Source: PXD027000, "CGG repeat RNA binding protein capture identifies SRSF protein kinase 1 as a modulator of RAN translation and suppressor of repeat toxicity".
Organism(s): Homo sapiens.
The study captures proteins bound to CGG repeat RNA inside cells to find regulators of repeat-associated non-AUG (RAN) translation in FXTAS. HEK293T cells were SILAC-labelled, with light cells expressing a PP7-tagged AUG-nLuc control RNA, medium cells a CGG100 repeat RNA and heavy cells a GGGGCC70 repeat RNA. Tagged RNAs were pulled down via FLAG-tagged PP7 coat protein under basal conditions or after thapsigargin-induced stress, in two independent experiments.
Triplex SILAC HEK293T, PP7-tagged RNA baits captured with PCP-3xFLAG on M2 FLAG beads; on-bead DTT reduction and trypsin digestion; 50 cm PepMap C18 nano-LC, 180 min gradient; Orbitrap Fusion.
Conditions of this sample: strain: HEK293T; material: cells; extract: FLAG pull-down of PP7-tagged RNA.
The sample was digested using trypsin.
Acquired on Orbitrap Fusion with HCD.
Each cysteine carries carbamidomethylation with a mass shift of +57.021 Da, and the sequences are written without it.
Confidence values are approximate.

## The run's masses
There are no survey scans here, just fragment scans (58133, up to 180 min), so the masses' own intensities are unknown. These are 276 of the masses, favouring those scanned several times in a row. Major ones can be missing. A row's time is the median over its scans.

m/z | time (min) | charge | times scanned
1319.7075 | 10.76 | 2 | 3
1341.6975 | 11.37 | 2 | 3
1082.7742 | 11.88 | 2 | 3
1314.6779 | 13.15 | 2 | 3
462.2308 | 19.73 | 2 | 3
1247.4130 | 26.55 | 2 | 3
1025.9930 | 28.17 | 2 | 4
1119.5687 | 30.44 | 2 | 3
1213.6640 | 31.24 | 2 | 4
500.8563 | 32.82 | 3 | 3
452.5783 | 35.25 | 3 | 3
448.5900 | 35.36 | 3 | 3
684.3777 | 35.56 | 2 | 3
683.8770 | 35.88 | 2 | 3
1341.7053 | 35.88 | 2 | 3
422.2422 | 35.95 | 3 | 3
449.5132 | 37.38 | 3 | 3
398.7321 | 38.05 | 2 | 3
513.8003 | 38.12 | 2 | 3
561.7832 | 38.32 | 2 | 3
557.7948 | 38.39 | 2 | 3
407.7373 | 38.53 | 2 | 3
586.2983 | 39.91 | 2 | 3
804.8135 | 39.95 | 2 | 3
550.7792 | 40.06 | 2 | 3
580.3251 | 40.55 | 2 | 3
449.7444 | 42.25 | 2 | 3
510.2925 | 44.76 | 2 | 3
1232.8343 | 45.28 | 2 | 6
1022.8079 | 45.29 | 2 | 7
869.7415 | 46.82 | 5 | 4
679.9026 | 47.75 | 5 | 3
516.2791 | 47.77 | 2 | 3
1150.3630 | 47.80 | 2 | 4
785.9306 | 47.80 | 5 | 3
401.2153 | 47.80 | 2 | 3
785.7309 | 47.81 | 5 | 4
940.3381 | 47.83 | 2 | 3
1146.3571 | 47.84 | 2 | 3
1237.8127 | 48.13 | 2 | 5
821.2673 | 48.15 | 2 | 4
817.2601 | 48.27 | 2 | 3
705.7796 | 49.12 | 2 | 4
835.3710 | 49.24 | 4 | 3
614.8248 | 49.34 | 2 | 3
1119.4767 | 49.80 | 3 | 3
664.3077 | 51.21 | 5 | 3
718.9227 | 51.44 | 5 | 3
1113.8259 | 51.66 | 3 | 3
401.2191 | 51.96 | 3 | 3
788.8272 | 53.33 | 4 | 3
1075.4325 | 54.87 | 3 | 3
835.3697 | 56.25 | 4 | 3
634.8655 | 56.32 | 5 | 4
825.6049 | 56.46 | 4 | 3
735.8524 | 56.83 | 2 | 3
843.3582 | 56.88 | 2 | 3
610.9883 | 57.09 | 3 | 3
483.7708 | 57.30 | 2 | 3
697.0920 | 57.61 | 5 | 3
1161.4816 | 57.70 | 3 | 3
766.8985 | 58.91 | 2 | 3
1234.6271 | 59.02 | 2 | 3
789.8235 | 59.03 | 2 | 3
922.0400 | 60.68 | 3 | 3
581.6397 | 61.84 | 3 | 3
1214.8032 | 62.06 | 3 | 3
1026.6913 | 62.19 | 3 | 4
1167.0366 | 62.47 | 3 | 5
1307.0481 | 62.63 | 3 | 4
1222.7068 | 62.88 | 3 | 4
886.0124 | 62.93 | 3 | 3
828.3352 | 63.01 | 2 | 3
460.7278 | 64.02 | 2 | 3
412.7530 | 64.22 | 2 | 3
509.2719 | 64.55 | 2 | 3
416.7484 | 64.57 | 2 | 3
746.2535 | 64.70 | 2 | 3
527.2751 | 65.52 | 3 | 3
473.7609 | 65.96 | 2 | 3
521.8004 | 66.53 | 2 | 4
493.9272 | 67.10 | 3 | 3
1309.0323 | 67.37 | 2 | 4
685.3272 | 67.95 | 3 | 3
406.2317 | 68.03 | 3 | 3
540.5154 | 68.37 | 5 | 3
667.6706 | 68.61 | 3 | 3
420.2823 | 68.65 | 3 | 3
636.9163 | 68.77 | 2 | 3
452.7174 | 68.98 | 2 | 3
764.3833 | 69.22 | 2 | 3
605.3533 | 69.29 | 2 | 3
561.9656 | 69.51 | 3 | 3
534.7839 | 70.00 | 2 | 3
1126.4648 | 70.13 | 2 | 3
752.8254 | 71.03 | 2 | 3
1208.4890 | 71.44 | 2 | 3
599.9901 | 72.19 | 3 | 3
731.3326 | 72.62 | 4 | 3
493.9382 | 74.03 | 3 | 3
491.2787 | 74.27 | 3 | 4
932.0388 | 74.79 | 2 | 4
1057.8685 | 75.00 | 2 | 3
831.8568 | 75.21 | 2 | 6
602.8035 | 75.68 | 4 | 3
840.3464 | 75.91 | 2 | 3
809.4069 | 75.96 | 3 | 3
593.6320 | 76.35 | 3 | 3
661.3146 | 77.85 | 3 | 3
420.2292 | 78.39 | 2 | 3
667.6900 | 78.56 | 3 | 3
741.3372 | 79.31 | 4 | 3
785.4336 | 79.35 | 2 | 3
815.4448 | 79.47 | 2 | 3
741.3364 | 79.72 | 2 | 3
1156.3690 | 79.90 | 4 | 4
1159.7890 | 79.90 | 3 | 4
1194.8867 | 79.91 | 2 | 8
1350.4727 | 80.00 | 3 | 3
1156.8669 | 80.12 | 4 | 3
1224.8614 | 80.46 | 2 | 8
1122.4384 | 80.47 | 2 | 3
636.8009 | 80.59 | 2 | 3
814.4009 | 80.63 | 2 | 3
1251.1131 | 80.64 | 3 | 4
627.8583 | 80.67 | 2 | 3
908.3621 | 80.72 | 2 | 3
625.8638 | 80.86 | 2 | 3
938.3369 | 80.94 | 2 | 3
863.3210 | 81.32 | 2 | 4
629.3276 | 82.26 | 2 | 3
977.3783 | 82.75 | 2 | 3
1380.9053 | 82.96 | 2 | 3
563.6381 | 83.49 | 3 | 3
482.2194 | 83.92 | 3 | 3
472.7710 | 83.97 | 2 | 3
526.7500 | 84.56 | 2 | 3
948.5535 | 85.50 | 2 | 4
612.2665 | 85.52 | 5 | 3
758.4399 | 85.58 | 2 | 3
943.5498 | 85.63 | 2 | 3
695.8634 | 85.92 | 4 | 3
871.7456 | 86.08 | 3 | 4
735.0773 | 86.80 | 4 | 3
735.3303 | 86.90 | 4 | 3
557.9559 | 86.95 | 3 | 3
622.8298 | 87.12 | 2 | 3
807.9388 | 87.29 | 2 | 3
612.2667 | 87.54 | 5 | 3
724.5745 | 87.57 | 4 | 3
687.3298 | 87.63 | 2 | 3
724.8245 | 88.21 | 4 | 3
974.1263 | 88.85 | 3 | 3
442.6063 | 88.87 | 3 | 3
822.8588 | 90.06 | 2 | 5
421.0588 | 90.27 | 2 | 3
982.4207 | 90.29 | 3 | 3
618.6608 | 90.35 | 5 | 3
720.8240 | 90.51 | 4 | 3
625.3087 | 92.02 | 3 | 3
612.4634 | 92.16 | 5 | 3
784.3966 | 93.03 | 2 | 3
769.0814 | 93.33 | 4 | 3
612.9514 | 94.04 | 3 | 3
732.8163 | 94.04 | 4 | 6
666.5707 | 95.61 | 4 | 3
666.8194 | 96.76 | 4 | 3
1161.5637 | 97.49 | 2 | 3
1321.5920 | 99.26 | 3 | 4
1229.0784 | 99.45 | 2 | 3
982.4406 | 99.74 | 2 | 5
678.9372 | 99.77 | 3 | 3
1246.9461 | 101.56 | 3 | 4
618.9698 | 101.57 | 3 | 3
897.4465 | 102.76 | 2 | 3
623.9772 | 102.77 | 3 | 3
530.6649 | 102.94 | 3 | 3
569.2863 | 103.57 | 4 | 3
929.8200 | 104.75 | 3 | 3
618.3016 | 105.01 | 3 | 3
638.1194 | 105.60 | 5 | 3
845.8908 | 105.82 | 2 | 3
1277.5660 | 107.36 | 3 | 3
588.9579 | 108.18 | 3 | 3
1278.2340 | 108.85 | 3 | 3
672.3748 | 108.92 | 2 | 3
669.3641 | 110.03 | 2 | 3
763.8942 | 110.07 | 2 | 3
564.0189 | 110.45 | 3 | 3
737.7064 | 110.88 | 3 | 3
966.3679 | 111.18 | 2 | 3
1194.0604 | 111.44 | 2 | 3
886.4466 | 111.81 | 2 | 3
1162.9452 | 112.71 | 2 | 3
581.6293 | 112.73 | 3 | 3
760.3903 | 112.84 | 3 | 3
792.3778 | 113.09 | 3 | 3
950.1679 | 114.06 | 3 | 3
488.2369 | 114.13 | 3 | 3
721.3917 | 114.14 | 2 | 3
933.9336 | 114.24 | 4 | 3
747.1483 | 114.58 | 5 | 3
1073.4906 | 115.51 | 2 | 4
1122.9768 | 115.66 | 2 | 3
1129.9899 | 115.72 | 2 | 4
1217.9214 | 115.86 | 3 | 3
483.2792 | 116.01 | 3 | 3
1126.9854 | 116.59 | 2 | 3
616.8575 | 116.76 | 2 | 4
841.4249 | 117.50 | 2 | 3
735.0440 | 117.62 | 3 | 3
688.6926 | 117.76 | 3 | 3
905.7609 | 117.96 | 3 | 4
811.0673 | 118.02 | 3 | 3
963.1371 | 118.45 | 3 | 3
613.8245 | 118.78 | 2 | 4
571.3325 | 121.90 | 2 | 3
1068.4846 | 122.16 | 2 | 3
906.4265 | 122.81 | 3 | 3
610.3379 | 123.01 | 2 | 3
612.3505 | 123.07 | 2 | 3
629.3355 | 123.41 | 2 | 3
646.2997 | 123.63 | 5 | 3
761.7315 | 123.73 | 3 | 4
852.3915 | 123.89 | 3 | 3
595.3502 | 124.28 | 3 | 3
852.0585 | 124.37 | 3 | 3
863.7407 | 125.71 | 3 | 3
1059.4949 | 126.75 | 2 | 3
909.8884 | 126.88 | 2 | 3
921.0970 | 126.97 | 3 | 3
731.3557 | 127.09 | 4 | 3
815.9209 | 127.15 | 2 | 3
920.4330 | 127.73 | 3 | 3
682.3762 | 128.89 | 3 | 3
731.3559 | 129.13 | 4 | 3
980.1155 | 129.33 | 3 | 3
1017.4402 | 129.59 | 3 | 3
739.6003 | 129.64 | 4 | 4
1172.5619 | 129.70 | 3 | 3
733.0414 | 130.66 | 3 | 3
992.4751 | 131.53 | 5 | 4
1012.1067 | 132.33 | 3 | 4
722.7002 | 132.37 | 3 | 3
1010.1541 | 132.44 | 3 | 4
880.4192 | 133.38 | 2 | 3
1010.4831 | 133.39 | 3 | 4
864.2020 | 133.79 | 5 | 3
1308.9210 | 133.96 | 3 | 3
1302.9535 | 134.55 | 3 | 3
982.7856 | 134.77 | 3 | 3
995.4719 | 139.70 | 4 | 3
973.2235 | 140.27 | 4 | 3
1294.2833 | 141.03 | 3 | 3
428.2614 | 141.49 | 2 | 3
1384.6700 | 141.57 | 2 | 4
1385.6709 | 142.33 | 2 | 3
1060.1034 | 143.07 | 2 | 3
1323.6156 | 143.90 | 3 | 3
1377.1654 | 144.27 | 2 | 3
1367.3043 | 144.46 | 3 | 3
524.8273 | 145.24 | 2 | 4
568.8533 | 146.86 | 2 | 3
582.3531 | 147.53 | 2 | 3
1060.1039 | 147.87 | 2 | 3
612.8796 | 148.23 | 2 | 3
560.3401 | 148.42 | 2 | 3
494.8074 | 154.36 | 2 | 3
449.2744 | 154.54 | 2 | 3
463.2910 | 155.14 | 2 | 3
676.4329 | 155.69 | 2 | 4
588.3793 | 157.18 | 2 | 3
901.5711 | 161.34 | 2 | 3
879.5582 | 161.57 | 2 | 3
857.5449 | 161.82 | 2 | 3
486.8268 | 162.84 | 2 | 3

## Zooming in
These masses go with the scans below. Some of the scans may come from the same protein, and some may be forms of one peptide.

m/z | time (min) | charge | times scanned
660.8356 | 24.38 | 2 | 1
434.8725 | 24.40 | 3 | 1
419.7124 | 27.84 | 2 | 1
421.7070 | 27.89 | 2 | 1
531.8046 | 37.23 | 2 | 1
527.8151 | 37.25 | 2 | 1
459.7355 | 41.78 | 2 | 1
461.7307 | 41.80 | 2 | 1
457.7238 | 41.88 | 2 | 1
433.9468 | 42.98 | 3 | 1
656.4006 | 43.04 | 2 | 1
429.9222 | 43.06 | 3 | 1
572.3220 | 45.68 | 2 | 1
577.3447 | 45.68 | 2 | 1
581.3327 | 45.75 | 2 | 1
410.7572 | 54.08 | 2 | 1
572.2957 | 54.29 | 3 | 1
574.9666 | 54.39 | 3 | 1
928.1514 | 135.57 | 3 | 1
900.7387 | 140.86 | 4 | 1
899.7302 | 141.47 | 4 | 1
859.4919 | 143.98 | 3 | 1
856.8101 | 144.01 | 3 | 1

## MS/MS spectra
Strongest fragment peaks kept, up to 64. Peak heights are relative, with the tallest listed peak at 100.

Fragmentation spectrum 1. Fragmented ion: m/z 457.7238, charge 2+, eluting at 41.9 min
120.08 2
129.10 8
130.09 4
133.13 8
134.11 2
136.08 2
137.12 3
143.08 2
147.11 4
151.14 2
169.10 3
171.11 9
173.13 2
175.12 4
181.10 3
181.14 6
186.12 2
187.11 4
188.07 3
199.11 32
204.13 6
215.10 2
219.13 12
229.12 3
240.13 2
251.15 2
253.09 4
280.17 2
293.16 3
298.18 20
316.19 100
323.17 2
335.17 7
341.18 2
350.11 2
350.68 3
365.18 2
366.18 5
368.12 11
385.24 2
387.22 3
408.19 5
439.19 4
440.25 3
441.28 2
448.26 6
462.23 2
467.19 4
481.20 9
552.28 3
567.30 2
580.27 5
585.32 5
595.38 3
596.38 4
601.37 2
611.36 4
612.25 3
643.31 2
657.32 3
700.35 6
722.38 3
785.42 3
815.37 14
Best hit: VDDHLMGK
P(correct): 0.99
Next best: n/a
Source protein: Luc7-like protein 3 (LUC7L3, O95232)
Annotation:
mz,ion
129.10,y1-H2O
130.09,y1-NH3
147.11,y1
186.12,y2-H2O
187.11,a2
204.13,y2
215.10,b2
293.16,y5^2+
335.17,y3
350.68,y6^2+
408.19,y7^2+
439.19,a4
448.26,y4
467.19,b4
552.28,a5
580.27,b5
585.32,y5
700.35,y6
815.37,y7

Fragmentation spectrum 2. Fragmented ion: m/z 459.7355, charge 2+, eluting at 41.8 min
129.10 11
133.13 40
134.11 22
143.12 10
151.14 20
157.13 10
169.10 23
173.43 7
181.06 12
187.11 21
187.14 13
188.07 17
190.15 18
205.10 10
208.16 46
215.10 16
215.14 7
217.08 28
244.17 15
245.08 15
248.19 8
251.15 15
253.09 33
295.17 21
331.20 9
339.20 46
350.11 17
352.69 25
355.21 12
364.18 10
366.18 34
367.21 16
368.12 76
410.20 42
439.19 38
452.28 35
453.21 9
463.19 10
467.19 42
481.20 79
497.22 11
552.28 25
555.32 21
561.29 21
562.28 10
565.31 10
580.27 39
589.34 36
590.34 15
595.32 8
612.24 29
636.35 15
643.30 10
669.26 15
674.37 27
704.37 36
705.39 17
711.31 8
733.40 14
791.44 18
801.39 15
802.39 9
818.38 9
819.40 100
Relative to scan 1, this peptide measures about 4.02 Da heavier. Shared peaks include scan 1's b2, b4 and b5. Shifted by that mass: scan 1's y1 to 151.14, y2 to 208.16, y3 to 339.20, y4 to 452.28, y5 to 589.34.
Best hit: VDDHLMGK(+4.03)
P(correct): 0.99
Next best: n/a
Source protein: Luc7-like protein 3 (LUC7L3, O95232)
Annotation:
mz,ion
133.13,y1-H2O
134.11,y1-NH3
151.14,y1
187.11,a2
190.15,y2-H2O
208.16,y2
215.10,b2
295.17,y5^2+
339.20,y3
352.69,y6^2+
366.18,int DHL
368.12,int DDH
410.20,y7^2+
439.19,a4
452.28,y4
467.19,b4
481.20,int DDHL
497.22,int DHLM
552.28,a5
580.27,b5
589.34,y5
704.37,y6
801.39,y7-H2O
819.40,y7

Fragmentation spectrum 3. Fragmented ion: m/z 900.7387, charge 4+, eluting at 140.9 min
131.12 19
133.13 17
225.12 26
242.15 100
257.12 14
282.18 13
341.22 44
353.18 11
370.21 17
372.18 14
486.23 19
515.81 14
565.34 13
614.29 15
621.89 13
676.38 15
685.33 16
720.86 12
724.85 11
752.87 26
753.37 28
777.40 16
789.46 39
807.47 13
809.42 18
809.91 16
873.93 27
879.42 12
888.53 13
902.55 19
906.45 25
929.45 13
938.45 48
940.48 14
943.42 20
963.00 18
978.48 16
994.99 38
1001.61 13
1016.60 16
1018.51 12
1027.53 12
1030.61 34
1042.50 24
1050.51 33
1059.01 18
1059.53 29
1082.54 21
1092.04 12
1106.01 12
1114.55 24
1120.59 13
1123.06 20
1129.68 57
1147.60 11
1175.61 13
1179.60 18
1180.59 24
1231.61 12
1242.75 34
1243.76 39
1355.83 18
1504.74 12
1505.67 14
Best hit: IQVLTDK(+4.03)IDVLLQQIEELGSEGK(+4.03)VEEAQGM(+15.99)MK(+4.03)
P(correct): 0.85
Next best: IQVLTDK(+4.03)IDVLLQQIEELGSEGK(+4.03)VEEAQGMM(+15.99)K(+4.03), probability 0.15
The site of the modification is ambiguous.
Source protein: Luc7-like protein 3 (LUC7L3, O95232)
Annotation, taking the likeliest candidate:
mz,ion
133.13,y1-H2O
225.12,b2-NH3
242.15,b2
257.12,int QQ
282.18,y2
341.22,b3
370.21,int LQQ
372.18,int IEE
486.23,y4
515.81,b9^2+
565.34,b10^2+
614.29,y5
621.89,b11^2+
685.33,y6
720.86,y14-CH4SO^2+
752.87,y14^2+
753.37,y14^2+ iso1
809.42,y15^2+
873.93,y16^2+
879.42,y8-CH4SO
906.45,y17-CH4SO^2+
929.45,y17-H2O^2+
938.45,y17^2+
943.42,y8
963.00,y18-CH4SO^2+
978.48,y9-CH4SO
994.99,y18^2+
1030.61,b9
1042.50,y9
1050.51,y19-NH3^2+
1059.01,y19^2+
1114.55,y20-NH3^2+
1123.06,y20^2+
1129.68,b10
1147.60,y21-CH4SO^2+
1179.60,y21^2+
1231.61,y11
1242.75,b11
1243.76,b11 iso1
1355.83,b12
1504.74,y14

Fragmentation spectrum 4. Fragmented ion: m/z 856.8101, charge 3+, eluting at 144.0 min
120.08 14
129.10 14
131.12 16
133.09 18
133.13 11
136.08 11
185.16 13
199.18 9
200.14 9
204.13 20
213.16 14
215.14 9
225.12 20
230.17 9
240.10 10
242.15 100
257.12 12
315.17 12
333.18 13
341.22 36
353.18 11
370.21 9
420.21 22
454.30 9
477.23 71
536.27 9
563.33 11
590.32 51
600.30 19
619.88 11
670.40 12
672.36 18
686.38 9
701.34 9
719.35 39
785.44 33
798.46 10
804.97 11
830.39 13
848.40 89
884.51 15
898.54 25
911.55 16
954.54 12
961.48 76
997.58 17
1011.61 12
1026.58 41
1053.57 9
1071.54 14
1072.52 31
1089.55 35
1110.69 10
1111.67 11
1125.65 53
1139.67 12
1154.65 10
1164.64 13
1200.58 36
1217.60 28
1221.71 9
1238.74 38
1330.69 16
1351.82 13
Best hit: IQVLTDKIDVLLQQIEELGSEGK
P(correct): 0.99
Next best: n/a
Source protein: Luc7-like protein 3 (LUC7L3, O95232)
Annotation:
mz,ion
129.10,y1-H2O
185.16,int VL-CO
204.13,y2
213.16,int VL
215.14,int LT
225.12,b2-NH3
242.15,b2
257.12,int QQ
315.17,y3-H2O
333.18,y3
341.22,b3
370.21,int LQQ
420.21,y4
454.30,b4
477.23,y5
536.27,y10-H2O^2+
563.33,b10^2+
590.32,y6
600.30,y11-H2O^2+
619.88,b11^2+
701.34,y7-H2O
719.35,y7
798.46,b7
830.39,y8-H2O
848.40,y8
911.55,b8
961.48,y9
1026.58,b9
1071.54,y10-H2O
1072.52,y10-NH3
1089.55,y10
1125.65,b10
1200.58,y11-NH3
1217.60,y11
1221.71,b11-NH3
1238.74,b11
1330.69,y12
1351.82,b12

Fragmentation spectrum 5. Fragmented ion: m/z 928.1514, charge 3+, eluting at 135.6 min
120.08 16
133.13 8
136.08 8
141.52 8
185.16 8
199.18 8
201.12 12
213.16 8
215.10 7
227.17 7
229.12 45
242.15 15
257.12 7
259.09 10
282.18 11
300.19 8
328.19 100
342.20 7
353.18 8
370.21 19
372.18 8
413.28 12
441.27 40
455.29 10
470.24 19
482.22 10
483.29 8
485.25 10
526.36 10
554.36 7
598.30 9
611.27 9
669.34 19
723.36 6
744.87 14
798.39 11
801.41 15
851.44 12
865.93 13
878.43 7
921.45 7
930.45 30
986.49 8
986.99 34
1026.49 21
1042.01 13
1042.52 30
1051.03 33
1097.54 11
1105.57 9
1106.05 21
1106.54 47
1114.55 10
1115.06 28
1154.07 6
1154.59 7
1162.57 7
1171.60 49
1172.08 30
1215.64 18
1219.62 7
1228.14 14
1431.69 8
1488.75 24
Best hit: IDVLLQQIEELGSEGK(+4.03)VEEAQGMMK(+4.03)
P(correct): 0.99
Next best: n/a
Source protein: Luc7-like protein 3 (LUC7L3, O95232)
Annotation:
mz,ion
133.13,y1-H2O
185.16,int VL-CO
199.18,int LL-CO
201.12,a2
213.16,int VL
215.10,int DV
227.17,int LL
229.12,b2
242.15,int LQ
257.12,int QQ
259.09,int EE
282.18,y2
300.19,a3
328.19,b3
370.21,int LQQ
372.18,int IEE
413.28,a4
441.27,b4
470.24,y4
483.29,int LLQQ
554.36,b5
598.30,y5
669.34,y6
744.87,y14^2+
798.39,y7
801.41,y15^2+
865.93,y16^2+
921.45,y17-H2O^2+
930.45,y17^2+
986.99,y18^2+
1026.49,y9
1042.01,y19-H2O^2+
1042.52,y19-NH3^2+
1051.03,y19^2+
1106.05,y20-H2O^2+
1106.54,y20-NH3^2+
1115.06,y20^2+
1171.60,y21^2+
1215.64,y11
1219.62,y22-NH3^2+
1228.14,y22^2+
1431.69,y13

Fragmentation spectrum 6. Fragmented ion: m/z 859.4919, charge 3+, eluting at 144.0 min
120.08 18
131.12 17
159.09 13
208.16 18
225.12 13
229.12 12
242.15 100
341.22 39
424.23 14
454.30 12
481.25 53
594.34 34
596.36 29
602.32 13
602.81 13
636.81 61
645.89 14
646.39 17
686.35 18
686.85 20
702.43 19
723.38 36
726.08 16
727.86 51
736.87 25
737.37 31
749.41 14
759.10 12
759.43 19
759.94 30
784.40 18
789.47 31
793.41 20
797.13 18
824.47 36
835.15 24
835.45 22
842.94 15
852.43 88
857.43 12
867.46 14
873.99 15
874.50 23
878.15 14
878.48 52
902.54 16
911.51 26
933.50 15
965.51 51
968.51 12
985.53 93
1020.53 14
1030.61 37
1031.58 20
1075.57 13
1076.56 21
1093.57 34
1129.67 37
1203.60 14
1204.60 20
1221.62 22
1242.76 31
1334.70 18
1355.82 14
Against scan 4, this peptide measures about 8.05 Da heavier. The peaks in common include that scan's b2, b3 and b4.
Best hit: IQVLTDK(+4.03)IDVLLQQIEELGSEGK(+4.03)
P(correct): 0.99
Next best: n/a
Source protein: Luc7-like protein 3 (LUC7L3, O95232)
Annotation:
mz,ion
208.16,y2
225.12,b2-NH3
229.12,int ID
242.15,b2
341.22,b3
424.23,y4
454.30,b4
481.25,y5
594.34,y6
602.32,y11-H2O^2+
602.81,y11-H2O^2+ iso1
723.38,y7
852.43,y8
965.51,y9
1030.61,b9
1093.57,y10
1129.67,b10
1204.60,y11-NH3
1221.62,y11
1242.76,b11
1334.70,y12

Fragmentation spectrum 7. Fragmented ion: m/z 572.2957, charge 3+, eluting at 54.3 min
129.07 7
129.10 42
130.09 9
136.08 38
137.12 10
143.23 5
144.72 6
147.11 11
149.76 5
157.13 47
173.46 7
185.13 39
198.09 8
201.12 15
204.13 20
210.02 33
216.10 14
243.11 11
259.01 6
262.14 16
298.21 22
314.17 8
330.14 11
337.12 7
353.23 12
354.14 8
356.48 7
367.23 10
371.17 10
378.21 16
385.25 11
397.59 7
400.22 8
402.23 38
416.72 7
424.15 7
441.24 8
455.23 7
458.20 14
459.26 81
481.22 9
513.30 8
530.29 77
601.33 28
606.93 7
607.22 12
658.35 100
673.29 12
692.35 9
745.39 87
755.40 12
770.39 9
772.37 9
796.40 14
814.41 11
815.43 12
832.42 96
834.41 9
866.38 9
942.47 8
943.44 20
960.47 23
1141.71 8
Best hit: LALSQNQQSSGAAGPTGK
P(correct): 0.99
Next best: n/a
Source protein: Luc7-like protein 3 (LUC7L3, O95232)
Annotation:
mz,ion
129.07,int GA
129.10,y1-H2O
130.09,y1-NH3
147.11,y1
157.13,a2
185.13,b2
198.09,int SQ-H2O
201.12,int LS
204.13,y2
216.10,int SQ
243.11,int QN
298.21,b3
330.14,int SQN
367.23,b4-H2O
371.17,int QNQ
385.25,b4
400.22,int ALSQ
402.23,y4
416.72,y10^2+
441.24,y5-H2O
458.20,int SQNQ
459.26,y5
513.30,b5
530.29,y6
601.33,y7
658.35,y8
745.39,y9
755.40,b7
814.41,y10-H2O
832.42,y10
942.47,y11-H2O
943.44,y11-NH3
960.47,y11

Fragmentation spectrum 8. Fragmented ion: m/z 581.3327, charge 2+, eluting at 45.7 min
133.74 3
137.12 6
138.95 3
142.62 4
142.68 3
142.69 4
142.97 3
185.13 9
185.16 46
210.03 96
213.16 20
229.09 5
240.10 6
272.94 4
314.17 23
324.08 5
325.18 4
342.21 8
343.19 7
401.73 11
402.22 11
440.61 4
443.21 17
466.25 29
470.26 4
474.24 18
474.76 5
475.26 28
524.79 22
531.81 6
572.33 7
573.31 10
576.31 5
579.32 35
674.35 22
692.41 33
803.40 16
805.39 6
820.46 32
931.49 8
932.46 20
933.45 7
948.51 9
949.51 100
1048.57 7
Best hit: LVEQLK(+8.01)EER(+10.01)
P(correct): 0.99
Next best: n/a
Source protein: Luc7-like protein 3 (LUC7L3, O95232)
Annotation:
mz,ion
185.13,y1
185.16,a2
213.16,b2
314.17,y2
342.21,b3
401.73,y6-H2O^2+
402.22,y6-NH3^2+
443.21,y3
466.25,y7-H2O^2+
470.26,b4
475.26,y7^2+
524.79,y8^2+
572.33,parent-H2O^2+
579.32,y4
692.41,y5
820.46,y6
931.49,y7-H2O
949.51,y7
1048.57,y8

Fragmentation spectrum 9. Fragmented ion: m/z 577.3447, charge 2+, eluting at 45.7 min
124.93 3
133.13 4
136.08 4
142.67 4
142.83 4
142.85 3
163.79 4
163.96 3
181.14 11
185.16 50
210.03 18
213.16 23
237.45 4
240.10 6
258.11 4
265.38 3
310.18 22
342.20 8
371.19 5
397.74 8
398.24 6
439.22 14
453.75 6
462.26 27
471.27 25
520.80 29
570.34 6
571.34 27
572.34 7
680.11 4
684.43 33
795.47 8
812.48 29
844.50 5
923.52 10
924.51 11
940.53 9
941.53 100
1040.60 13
Relative to scan 8, this peptide measures about 7.98 Da lighter. The peaks in common include that scan's b2 and b3. Shifted by that mass, divided by the ion's charge: that scan's y4 to 571.34, y5 to 684.43, y6 to 812.48, y7 to 941.53, y7^2+ to 471.27.
Best hit: LVEQLK(+4.03)EER(+6.02)
P(correct): 0.99
Next best: n/a
Source protein: Luc7-like protein 3 (LUC7L3, O95232)
Annotation:
mz,ion
181.14,y1
185.16,a2
213.16,b2
240.10,int EQ-H2O
258.11,int EQ
310.18,y2
342.20,b3
371.19,int EQL
397.74,y6-H2O^2+
398.24,y6-NH3^2+
439.22,y3
462.26,y7-H2O^2+
471.27,y7^2+
520.80,y8^2+
571.34,y4
684.43,y5
795.47,y6-NH3
812.48,y6
844.50,b7
923.52,y7-H2O
924.51,y7-NH3
941.53,y7
1040.60,y8

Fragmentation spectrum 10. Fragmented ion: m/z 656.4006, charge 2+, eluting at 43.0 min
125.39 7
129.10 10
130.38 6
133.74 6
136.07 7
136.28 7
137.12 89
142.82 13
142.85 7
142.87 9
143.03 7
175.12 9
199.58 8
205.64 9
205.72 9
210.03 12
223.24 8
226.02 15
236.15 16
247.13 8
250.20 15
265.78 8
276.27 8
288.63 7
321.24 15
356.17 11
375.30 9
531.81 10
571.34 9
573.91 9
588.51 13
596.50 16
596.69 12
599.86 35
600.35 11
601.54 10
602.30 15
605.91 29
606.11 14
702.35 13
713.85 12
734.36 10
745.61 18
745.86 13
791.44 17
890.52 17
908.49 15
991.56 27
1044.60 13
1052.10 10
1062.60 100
Best hit: IK(+8.01)ATVEELK(+8.01)EK(+8.01)
P(correct): 0.99
Next best: n/a
Source protein: Luc7-like protein 3 (LUC7L3, O95232)
Annotation:
mz,ion
137.12,y1-H2O
250.20,b2
321.24,b3
531.81,y9^2+
599.86,y10^2+
791.44,y6
890.52,y7
991.56,y8
1044.60,y9-H2O
1062.60,y9

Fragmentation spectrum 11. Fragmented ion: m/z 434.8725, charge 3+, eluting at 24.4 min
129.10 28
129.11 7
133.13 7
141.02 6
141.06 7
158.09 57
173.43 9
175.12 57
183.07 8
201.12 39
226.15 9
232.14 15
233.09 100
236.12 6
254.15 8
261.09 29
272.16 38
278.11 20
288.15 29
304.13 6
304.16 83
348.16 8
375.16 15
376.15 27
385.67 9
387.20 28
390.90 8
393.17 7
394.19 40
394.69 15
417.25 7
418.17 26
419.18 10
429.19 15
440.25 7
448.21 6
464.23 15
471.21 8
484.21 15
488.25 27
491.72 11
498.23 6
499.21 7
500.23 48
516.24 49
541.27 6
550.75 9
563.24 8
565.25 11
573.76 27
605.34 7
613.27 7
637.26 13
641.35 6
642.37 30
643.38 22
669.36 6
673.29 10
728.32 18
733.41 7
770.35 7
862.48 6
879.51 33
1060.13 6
Best hit: RTEEPDRDER
P(correct): 0.99
Next best: n/a
Source protein: Luc7-like protein 3 (LUC7L3, O95232)
Annotation:
mz,ion
158.09,y1-NH3
175.12,y1
288.15,y4^2+
304.16,y2
385.67,y6-NH3^2+
387.20,b3
394.19,y6^2+
419.18,y3
429.19,parent-NH3^3+
484.21,int PDRD
488.25,a4
491.72,b8-NH3^2+
498.23,b4-H2O
499.21,b4-NH3
500.23,b8^2+
516.24,b4
573.76,y9^2+
673.29,y5-NH3
728.32,b6
770.35,y6-NH3

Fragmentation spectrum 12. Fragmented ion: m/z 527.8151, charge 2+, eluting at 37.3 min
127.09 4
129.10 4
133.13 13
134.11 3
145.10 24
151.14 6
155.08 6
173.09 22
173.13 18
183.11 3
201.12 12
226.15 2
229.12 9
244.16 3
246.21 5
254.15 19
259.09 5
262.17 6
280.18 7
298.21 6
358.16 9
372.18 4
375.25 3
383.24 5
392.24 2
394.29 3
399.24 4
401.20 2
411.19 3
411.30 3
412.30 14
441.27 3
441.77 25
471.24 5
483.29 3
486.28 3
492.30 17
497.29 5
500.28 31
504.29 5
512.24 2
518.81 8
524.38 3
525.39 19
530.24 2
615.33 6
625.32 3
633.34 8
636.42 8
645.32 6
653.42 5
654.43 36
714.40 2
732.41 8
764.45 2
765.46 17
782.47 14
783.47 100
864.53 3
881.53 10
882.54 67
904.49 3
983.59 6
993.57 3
Best hit: ATVEELK(+4.03)EK(+4.03)
P(correct): 0.99
Next best: n/a
Source protein: Luc7-like protein 3 (LUC7L3, O95232)
Annotation:
mz,ion
133.13,y1-H2O
134.11,y1-NH3
145.10,a2
151.14,y1
155.08,b2-H2O
173.09,b2
173.13,int TV-CO
183.11,int TV-H2O
201.12,int TV
229.12,int VE
246.21,int LK(+4.03)
254.15,b3-H2O
259.09,int EE
262.17,y2-H2O
280.18,y2
358.16,int VEE
372.18,int EEL
375.25,int ELK(+4.03)
392.24,y6^2+
394.29,y3-H2O
401.20,b4
412.30,y3
441.77,y7^2+
471.24,int VEEL
483.29,y8-H2O^2+
492.30,y8^2+
504.29,int EELK(+4.03)
512.24,b5-H2O
518.81,parent-H2O^2+
525.39,y4
530.24,b5
625.32,b6-H2O
636.42,y5-H2O
654.43,y5
765.46,y6-H2O
783.47,y6
864.53,y7-H2O
882.54,y7
904.49,b8
983.59,y8

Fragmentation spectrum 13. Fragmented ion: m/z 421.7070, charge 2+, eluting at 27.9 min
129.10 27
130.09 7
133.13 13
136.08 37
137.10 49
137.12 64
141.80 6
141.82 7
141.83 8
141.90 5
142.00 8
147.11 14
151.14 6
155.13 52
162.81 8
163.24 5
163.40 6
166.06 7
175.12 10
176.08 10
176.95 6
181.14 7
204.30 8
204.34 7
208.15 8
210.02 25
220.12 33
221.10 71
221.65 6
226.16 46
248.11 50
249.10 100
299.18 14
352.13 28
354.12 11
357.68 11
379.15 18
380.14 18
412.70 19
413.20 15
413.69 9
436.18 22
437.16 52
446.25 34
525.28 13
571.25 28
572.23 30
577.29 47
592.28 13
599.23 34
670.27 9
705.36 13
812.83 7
Best hit: QHMGYAK(+8.01)
P(correct): 0.99
Next best: n/a
Source protein: Luc7-like protein 3 (LUC7L3, O95232)
Annotation:
mz,ion
136.08,imm. Y
137.12,y1-H2O
155.13,y1
208.15,y2-H2O
226.16,y2
248.11,b2-H2O
249.10,b2-NH3
352.13,int MGY
357.68,y6^2+
379.15,b3-H2O
380.14,b3-NH3
412.70,parent-H2O^2+
436.18,b4-H2O
437.16,b4-NH3
446.25,y4
577.29,y5
599.23,b5-H2O

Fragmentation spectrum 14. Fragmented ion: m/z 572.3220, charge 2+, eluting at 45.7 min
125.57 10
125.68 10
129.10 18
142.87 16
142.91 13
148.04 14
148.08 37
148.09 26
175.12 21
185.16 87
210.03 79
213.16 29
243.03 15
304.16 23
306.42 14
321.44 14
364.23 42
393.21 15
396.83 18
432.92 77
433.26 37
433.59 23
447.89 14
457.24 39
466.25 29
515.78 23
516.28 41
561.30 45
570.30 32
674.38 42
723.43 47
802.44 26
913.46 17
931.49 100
Against scan 9, the neutral mass is about 10.05 Da lighter. Shared peaks include scan 9's b2. Shifted by that mass, divided by the ion's charge: that scan's y4 to 561.30, y5 to 674.38, y6 to 802.44, y7 to 931.49, y7^2+ to 466.25.
Best hit: LVEQLKEER
P(correct): 0.99
Next best: n/a
Source protein: Luc7-like protein 3 (LUC7L3, O95232)
Annotation:
mz,ion
175.12,y1
185.16,a2
213.16,b2
304.16,y2
393.21,y6-NH3^2+
457.24,y7-H2O^2+
466.25,y7^2+
515.78,y8^2+
561.30,y4
674.38,y5
802.44,y6
913.46,y7-H2O
931.49,y7

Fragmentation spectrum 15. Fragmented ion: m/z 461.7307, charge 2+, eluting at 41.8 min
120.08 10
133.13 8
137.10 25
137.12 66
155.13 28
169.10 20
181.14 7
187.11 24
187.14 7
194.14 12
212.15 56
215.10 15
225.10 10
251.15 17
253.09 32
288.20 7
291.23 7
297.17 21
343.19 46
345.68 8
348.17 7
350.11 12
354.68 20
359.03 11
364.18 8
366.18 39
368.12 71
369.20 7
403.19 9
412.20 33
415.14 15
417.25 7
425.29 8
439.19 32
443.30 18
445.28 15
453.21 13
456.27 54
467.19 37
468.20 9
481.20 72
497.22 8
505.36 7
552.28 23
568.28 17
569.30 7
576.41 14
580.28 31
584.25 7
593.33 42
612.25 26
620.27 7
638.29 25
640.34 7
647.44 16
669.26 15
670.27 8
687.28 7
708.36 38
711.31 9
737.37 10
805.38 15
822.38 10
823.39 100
Relative to scan 1, the neutral mass is about 8.01 Da heavier. Recurring here: scan 1's b2, b4 and b5. Moved by the same mass: that scan's y1 to 155.13, y2 to 212.15, y3 to 343.19, y4 to 456.27, y5 to 593.33.
Best hit: VDDHLMGK(+8.01)
P(correct): 0.99
Next best: n/a
Source protein: Luc7-like protein 3 (LUC7L3, O95232)
Annotation:
mz,ion
137.12,y1-H2O
155.13,y1
187.11,a2
194.14,y2-H2O
212.15,y2
215.10,b2
225.10,int DH-CO
251.15,int HL
253.09,int DH
297.17,y5^2+
343.19,y3
345.68,y6-H2O^2+
354.68,y6^2+
366.18,int DHL
368.12,int DDH
403.19,y7-H2O^2+
412.20,y7^2+
439.19,a4
453.21,parent-NH3^2+
456.27,y4
467.19,b4
481.20,int DDHL
497.22,int DHLM
552.28,a5
580.28,b5
593.33,y5
708.36,y6
711.31,b6
805.38,y7-H2O
823.39,y7

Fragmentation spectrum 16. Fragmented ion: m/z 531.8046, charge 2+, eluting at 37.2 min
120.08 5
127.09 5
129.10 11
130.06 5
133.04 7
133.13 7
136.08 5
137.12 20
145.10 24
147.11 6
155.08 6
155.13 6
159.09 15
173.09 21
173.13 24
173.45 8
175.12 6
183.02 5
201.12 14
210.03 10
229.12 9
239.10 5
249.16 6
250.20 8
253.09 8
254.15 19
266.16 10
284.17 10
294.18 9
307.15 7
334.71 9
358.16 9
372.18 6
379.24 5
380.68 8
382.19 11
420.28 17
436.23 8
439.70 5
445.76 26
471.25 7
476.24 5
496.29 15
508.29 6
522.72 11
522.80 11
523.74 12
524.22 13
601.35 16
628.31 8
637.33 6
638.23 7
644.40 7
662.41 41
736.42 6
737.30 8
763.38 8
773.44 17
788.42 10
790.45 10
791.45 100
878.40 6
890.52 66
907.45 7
Compared with scan 12, this peptide measures about 7.98 Da heavier. Shared peaks include that scan's b2. Moved by the same mass, divided by the ion's charge: scan 12's y3 to 420.28, y5 to 662.41, y6 to 791.45, y7 to 890.52, y7^2+ to 445.76.
Best hit: ATVEELK(+8.01)EK(+8.01)
P(correct): 0.99
Next best: n/a
Source protein: Luc7-like protein 3 (LUC7L3, O95232)
Annotation:
mz,ion
137.12,y1-H2O
145.10,a2
155.08,b2-H2O
155.13,y1
173.09,b2
173.13,int TV-CO
201.12,int TV
229.12,int VE
250.20,int LK(+8.01)
254.15,b3-H2O
266.16,y2-H2O
284.17,y2
358.16,int VEE
379.24,int ELK(+8.01)
420.28,y3
445.76,y7^2+
496.29,y8^2+
508.29,int EELK(+8.01)
522.80,parent-H2O^2+
644.40,y5-H2O
662.41,y5
773.44,y6-H2O
791.45,y6
890.52,y7

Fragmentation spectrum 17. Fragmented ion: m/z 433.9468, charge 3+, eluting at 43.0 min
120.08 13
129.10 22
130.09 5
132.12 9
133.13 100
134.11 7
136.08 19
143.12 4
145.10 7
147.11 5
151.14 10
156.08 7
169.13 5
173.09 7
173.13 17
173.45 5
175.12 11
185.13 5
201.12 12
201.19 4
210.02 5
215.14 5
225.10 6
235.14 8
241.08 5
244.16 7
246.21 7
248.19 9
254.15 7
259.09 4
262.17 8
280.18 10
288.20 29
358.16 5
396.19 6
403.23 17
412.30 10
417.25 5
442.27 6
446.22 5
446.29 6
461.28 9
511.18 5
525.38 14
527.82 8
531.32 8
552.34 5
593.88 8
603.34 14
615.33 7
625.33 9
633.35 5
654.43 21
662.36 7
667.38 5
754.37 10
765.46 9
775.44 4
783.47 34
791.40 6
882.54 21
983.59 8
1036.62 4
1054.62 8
Relative to scan 12, this peptide measures about 245.20 Da heavier. Shared peaks include that scan's y1, y2, y3, y4, y5, y6, y7 and y8. Moved by the same mass: scan 12's b5 to 775.44 (b7 here).
Best hit: IK(+4.03)ATVEELK(+4.03)EK(+4.03)
P(correct): 0.99
Next best: n/a
Source protein: Luc7-like protein 3 (LUC7L3, O95232)
Annotation:
mz,ion
133.13,y1-H2O
134.11,y1-NH3
151.14,y1
246.21,b2
262.17,y2-H2O
280.18,y2
358.16,int VEE
412.30,y3
525.38,y4
527.82,y9^2+
593.88,y10^2+
654.43,y5
765.46,y6-H2O
775.44,b7
783.47,y6
882.54,y7
983.59,y8
1036.62,y9-H2O
1054.62,y9

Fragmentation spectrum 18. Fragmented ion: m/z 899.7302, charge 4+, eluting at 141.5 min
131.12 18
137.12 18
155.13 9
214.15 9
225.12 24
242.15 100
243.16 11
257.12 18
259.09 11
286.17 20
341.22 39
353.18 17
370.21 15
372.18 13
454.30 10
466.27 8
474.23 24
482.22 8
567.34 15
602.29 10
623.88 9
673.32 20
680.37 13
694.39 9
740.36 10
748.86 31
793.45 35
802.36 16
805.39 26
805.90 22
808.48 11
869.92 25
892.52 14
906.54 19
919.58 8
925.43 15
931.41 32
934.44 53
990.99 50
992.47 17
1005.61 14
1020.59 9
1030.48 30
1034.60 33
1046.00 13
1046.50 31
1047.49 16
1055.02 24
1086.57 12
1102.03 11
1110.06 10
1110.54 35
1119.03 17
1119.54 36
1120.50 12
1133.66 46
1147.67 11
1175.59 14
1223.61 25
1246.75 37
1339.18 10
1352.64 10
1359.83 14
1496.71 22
Relative to scan 4, this peptide measures about 1027.48 Da heavier. Shared peaks include scan 4's b2, b3 and b4.
Best hit: IQVLTDK(+8.01)IDVLLQQIEELGSEGK(+8.01)VEEAQGMMK(+8.01)
P(correct): 0.99
Next best: n/a
Source protein: Luc7-like protein 3 (LUC7L3, O95232)
Annotation:
mz,ion
137.12,y1-H2O
155.13,y1
214.15,a2
225.12,b2-NH3
242.15,b2
257.12,int QQ
259.09,int EE
286.17,y2
341.22,b3
370.21,int LQQ
372.18,int IEE
454.30,b4
466.27,int LTDK(+8.01)
474.23,y4
567.34,b10^2+
602.29,y5
623.88,b11^2+
673.32,y6
748.86,y14^2+
802.36,y7
805.39,y15^2+
808.48,b14^2+
869.92,y16^2+
919.58,b8
925.43,y17-H2O^2+
931.41,y8
934.44,y17^2+
990.99,y18^2+
1030.48,y9
1034.60,b9
1046.00,y19-H2O^2+
1046.50,y19-NH3^2+
1055.02,y19^2+
1110.54,y20-NH3^2+
1119.03,y20^2+
1133.66,b10
1175.59,y21^2+
1223.61,y11
1246.75,b11
1339.18,y24^2+
1352.64,y12
1359.83,b12
1496.71,y14

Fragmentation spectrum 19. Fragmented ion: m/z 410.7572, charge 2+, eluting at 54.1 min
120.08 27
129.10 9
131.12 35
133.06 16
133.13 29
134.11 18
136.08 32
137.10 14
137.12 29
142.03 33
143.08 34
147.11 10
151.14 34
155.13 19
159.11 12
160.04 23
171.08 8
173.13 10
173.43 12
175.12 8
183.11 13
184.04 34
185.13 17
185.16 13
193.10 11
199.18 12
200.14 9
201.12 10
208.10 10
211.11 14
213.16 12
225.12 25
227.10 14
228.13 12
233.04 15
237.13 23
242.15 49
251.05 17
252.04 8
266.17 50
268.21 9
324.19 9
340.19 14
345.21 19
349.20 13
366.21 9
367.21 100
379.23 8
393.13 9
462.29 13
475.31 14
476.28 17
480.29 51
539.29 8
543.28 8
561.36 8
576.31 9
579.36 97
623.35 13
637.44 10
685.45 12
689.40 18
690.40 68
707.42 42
Best hit: IQVLTDK(+4.03)
P(correct): 0.99
Next best: n/a
Source protein: Luc7-like protein 3 (LUC7L3, O95232) (or a close relative)
Annotation:
mz,ion
133.13,y1-H2O
134.11,y1-NH3
151.14,y1
185.16,int VL-CO
200.14,int QV-CO
213.16,int VL
225.12,b2-NH3
228.13,int QV
242.15,b2
266.17,y2
324.19,b3-NH3
345.21,y6-H2O^2+
349.20,y3-H2O
367.21,y3
462.29,y4-H2O
480.29,y4
579.36,y5
690.40,y6-NH3
707.42,y6

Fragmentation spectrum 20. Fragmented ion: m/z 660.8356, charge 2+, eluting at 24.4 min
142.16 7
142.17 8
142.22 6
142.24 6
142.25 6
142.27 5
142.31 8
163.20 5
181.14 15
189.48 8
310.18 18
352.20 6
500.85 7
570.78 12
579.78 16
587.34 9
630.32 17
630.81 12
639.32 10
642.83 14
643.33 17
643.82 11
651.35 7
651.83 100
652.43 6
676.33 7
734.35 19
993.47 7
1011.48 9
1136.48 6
Best hit: R(+6.02)TEEPDR(+6.02)DER(+6.02)
P(correct): 0.45
Next best: n/a
Source protein: Luc7-like protein 3 (LUC7L3, O95232), if the peptide is right
Annotation:
mz,ion
181.14,y1
310.18,y2
570.78,b9^2+
579.78,y9^2+
587.34,y4
651.83,parent-H2O^2+
734.35,b6
993.47,b8-H2O
1011.48,b8

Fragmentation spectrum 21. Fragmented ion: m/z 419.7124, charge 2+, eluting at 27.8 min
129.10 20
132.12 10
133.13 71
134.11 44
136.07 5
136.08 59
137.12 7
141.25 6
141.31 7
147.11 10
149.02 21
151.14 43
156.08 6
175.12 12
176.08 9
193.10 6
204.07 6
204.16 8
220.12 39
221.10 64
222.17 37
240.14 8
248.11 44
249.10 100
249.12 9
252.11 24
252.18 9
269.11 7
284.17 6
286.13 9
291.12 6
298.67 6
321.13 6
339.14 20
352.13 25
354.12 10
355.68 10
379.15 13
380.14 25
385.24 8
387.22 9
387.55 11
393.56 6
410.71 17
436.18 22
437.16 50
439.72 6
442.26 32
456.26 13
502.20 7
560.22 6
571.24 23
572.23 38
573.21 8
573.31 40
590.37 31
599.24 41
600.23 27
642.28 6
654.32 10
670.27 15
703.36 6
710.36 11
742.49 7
Against scan 13, this peptide measures about 3.99 Da lighter. Shifted by that mass, divided by the ion's charge: that scan's y1 to 151.14, y2 to 222.17, y4 to 442.26, y6^2+ to 355.68.
Best hit: QHMGYAK(+4.03)
P(correct): 0.99
Next best: n/a
Source protein: Luc7-like protein 3 (LUC7L3, O95232)
Annotation:
mz,ion
133.13,y1-H2O
134.11,y1-NH3
136.08,imm. Y
151.14,y1
204.16,y2-H2O
222.17,y2
248.11,b2-H2O
249.10,b2-NH3
269.11,int HM
352.13,int MGY
355.68,y6^2+
379.15,b3-H2O
380.14,b3-NH3
385.24,y3
410.71,parent-H2O^2+
436.18,b4-H2O
437.16,b4-NH3
442.26,y4
599.24,b5-H2O
600.23,b5-NH3
670.27,b6-H2O
710.36,y6

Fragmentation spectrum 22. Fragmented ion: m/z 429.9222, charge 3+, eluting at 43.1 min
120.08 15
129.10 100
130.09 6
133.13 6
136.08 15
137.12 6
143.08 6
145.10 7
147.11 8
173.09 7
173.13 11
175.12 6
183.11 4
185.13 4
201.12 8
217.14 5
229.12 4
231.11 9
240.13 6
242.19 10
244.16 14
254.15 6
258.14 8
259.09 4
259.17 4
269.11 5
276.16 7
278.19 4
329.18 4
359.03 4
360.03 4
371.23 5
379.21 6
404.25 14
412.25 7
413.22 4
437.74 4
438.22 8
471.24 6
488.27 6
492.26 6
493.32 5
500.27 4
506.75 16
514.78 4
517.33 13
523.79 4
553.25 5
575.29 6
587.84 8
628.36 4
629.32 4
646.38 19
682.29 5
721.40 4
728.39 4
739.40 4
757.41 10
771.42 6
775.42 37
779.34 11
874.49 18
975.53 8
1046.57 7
Best hit: IKATVEELKEK
P(correct): 0.99
Next best: n/a
Source protein: Luc7-like protein 3 (LUC7L3, O95232)
Annotation:
mz,ion
129.10,y1-H2O
130.09,y1-NH3
147.11,y1
242.19,b2
258.14,y2-H2O
259.17,y4^2+
276.16,y2
371.23,int ELK
379.21,y6-H2O^2+
404.25,y3
437.74,y7^2+
488.27,y8^2+
500.27,int EELK
514.78,y9-H2O^2+
517.33,y4
523.79,y9^2+
587.84,y10^2+
628.36,y5-H2O
646.38,y5
757.41,y6-H2O
771.42,b7
775.42,y6
874.49,y7
975.53,y8
1046.57,y9

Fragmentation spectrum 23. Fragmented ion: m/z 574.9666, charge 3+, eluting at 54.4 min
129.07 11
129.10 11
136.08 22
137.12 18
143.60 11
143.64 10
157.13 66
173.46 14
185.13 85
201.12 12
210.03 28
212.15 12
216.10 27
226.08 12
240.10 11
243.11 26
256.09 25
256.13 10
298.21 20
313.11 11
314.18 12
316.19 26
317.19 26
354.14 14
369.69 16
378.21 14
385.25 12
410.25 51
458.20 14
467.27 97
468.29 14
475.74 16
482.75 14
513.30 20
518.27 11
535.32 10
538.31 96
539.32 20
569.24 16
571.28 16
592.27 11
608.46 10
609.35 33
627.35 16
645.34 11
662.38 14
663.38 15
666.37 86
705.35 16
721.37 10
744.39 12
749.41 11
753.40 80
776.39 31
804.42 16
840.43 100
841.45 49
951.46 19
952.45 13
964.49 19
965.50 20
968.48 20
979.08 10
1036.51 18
Compared with scan 7, this peptide measures about 8.01 Da heavier. Recurring here: scan 7's b2, b3, b4 and b5. Moved by the same mass: that scan's y2 to 212.15, y4 to 410.25, y5 to 467.27, y6 to 538.31, y7 to 609.35.
Best hit: LALSQNQQSSGAAGPTGK(+8.01)
P(correct): 0.99
Next best: n/a
Source protein: Luc7-like protein 3 (LUC7L3, O95232)
Annotation:
mz,ion
129.07,int GA
137.12,y1-H2O
157.13,a2
185.13,b2
201.12,int LS
212.15,y2
216.10,int SQ
243.11,int QN
256.13,int GPT
298.21,b3
385.25,b4
410.25,y4
458.20,int SQNQ
467.27,y5
513.30,b5
538.31,y6
609.35,y7
627.35,b6
666.37,y8
753.40,y9
840.43,y10
951.46,y11-NH3
968.48,y11

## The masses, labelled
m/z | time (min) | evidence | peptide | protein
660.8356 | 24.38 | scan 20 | R(+6.02)TEEPDR(+6.02)DER(+6.02) (only a guess) | LUC7L3, if the peptide is right
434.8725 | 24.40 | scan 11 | RTEEPDRDER | LUC7L3
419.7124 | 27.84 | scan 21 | QHMGYAK(+4.03) | LUC7L3
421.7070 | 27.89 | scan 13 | QHMGYAK(+8.01) | LUC7L3
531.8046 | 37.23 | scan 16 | ATVEELK(+8.01)EK(+8.01) | LUC7L3
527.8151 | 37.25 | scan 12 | ATVEELK(+4.03)EK(+4.03) | LUC7L3
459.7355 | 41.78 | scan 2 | VDDHLMGK(+4.03) | LUC7L3
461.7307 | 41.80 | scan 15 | VDDHLMGK(+8.01) | LUC7L3
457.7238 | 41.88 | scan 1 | VDDHLMGK | LUC7L3
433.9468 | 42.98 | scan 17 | IK(+4.03)ATVEELK(+4.03)EK(+4.03) | LUC7L3
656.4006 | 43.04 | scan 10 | IK(+8.01)ATVEELK(+8.01)EK(+8.01) | LUC7L3
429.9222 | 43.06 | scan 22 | IKATVEELKEK | LUC7L3
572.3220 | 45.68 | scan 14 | LVEQLKEER | LUC7L3
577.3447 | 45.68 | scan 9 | LVEQLK(+4.03)EER(+6.02) | LUC7L3
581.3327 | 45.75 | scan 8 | LVEQLK(+8.01)EER(+10.01) | LUC7L3
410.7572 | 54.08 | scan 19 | IQVLTDK(+4.03) | LUC7L3 (or a close relative)
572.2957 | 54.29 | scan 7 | LALSQNQQSSGAAGPTGK | LUC7L3
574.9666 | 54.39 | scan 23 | LALSQNQQSSGAAGPTGK(+8.01) | LUC7L3
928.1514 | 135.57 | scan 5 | IDVLLQQIEELGSEGK(+4.03)VEEAQGMMK(+4.03) | LUC7L3
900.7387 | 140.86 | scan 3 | IQVLTDK(+4.03)IDVLLQQIEELGSEGK(+4.03)VEEAQGM(+15.99)MK(+4.03) (site uncertain) | LUC7L3
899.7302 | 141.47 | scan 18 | IQVLTDK(+8.01)IDVLLQQIEELGSEGK(+8.01)VEEAQGMMK(+8.01) | LUC7L3
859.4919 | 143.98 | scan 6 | IQVLTDK(+4.03)IDVLLQQIEELGSEGK(+4.03) | LUC7L3
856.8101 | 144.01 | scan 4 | IQVLTDKIDVLLQQIEELGSEGK | LUC7L3

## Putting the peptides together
- Scans 1, 2, 3, 4, 5, 6, 7, 8, 9, 10, 11, 12, 13, 14, 15, 16, 17, 18, 19, 21, 22 and 23: 11 peptides of Luc7-like protein 3 (LUC7L3, O95232). These scans cover residues 107-124, 129-169, 208-233 and 237-246 of its 432 residues. 1 of the peptides could also come from a close relative. Scan 20 may belong here too.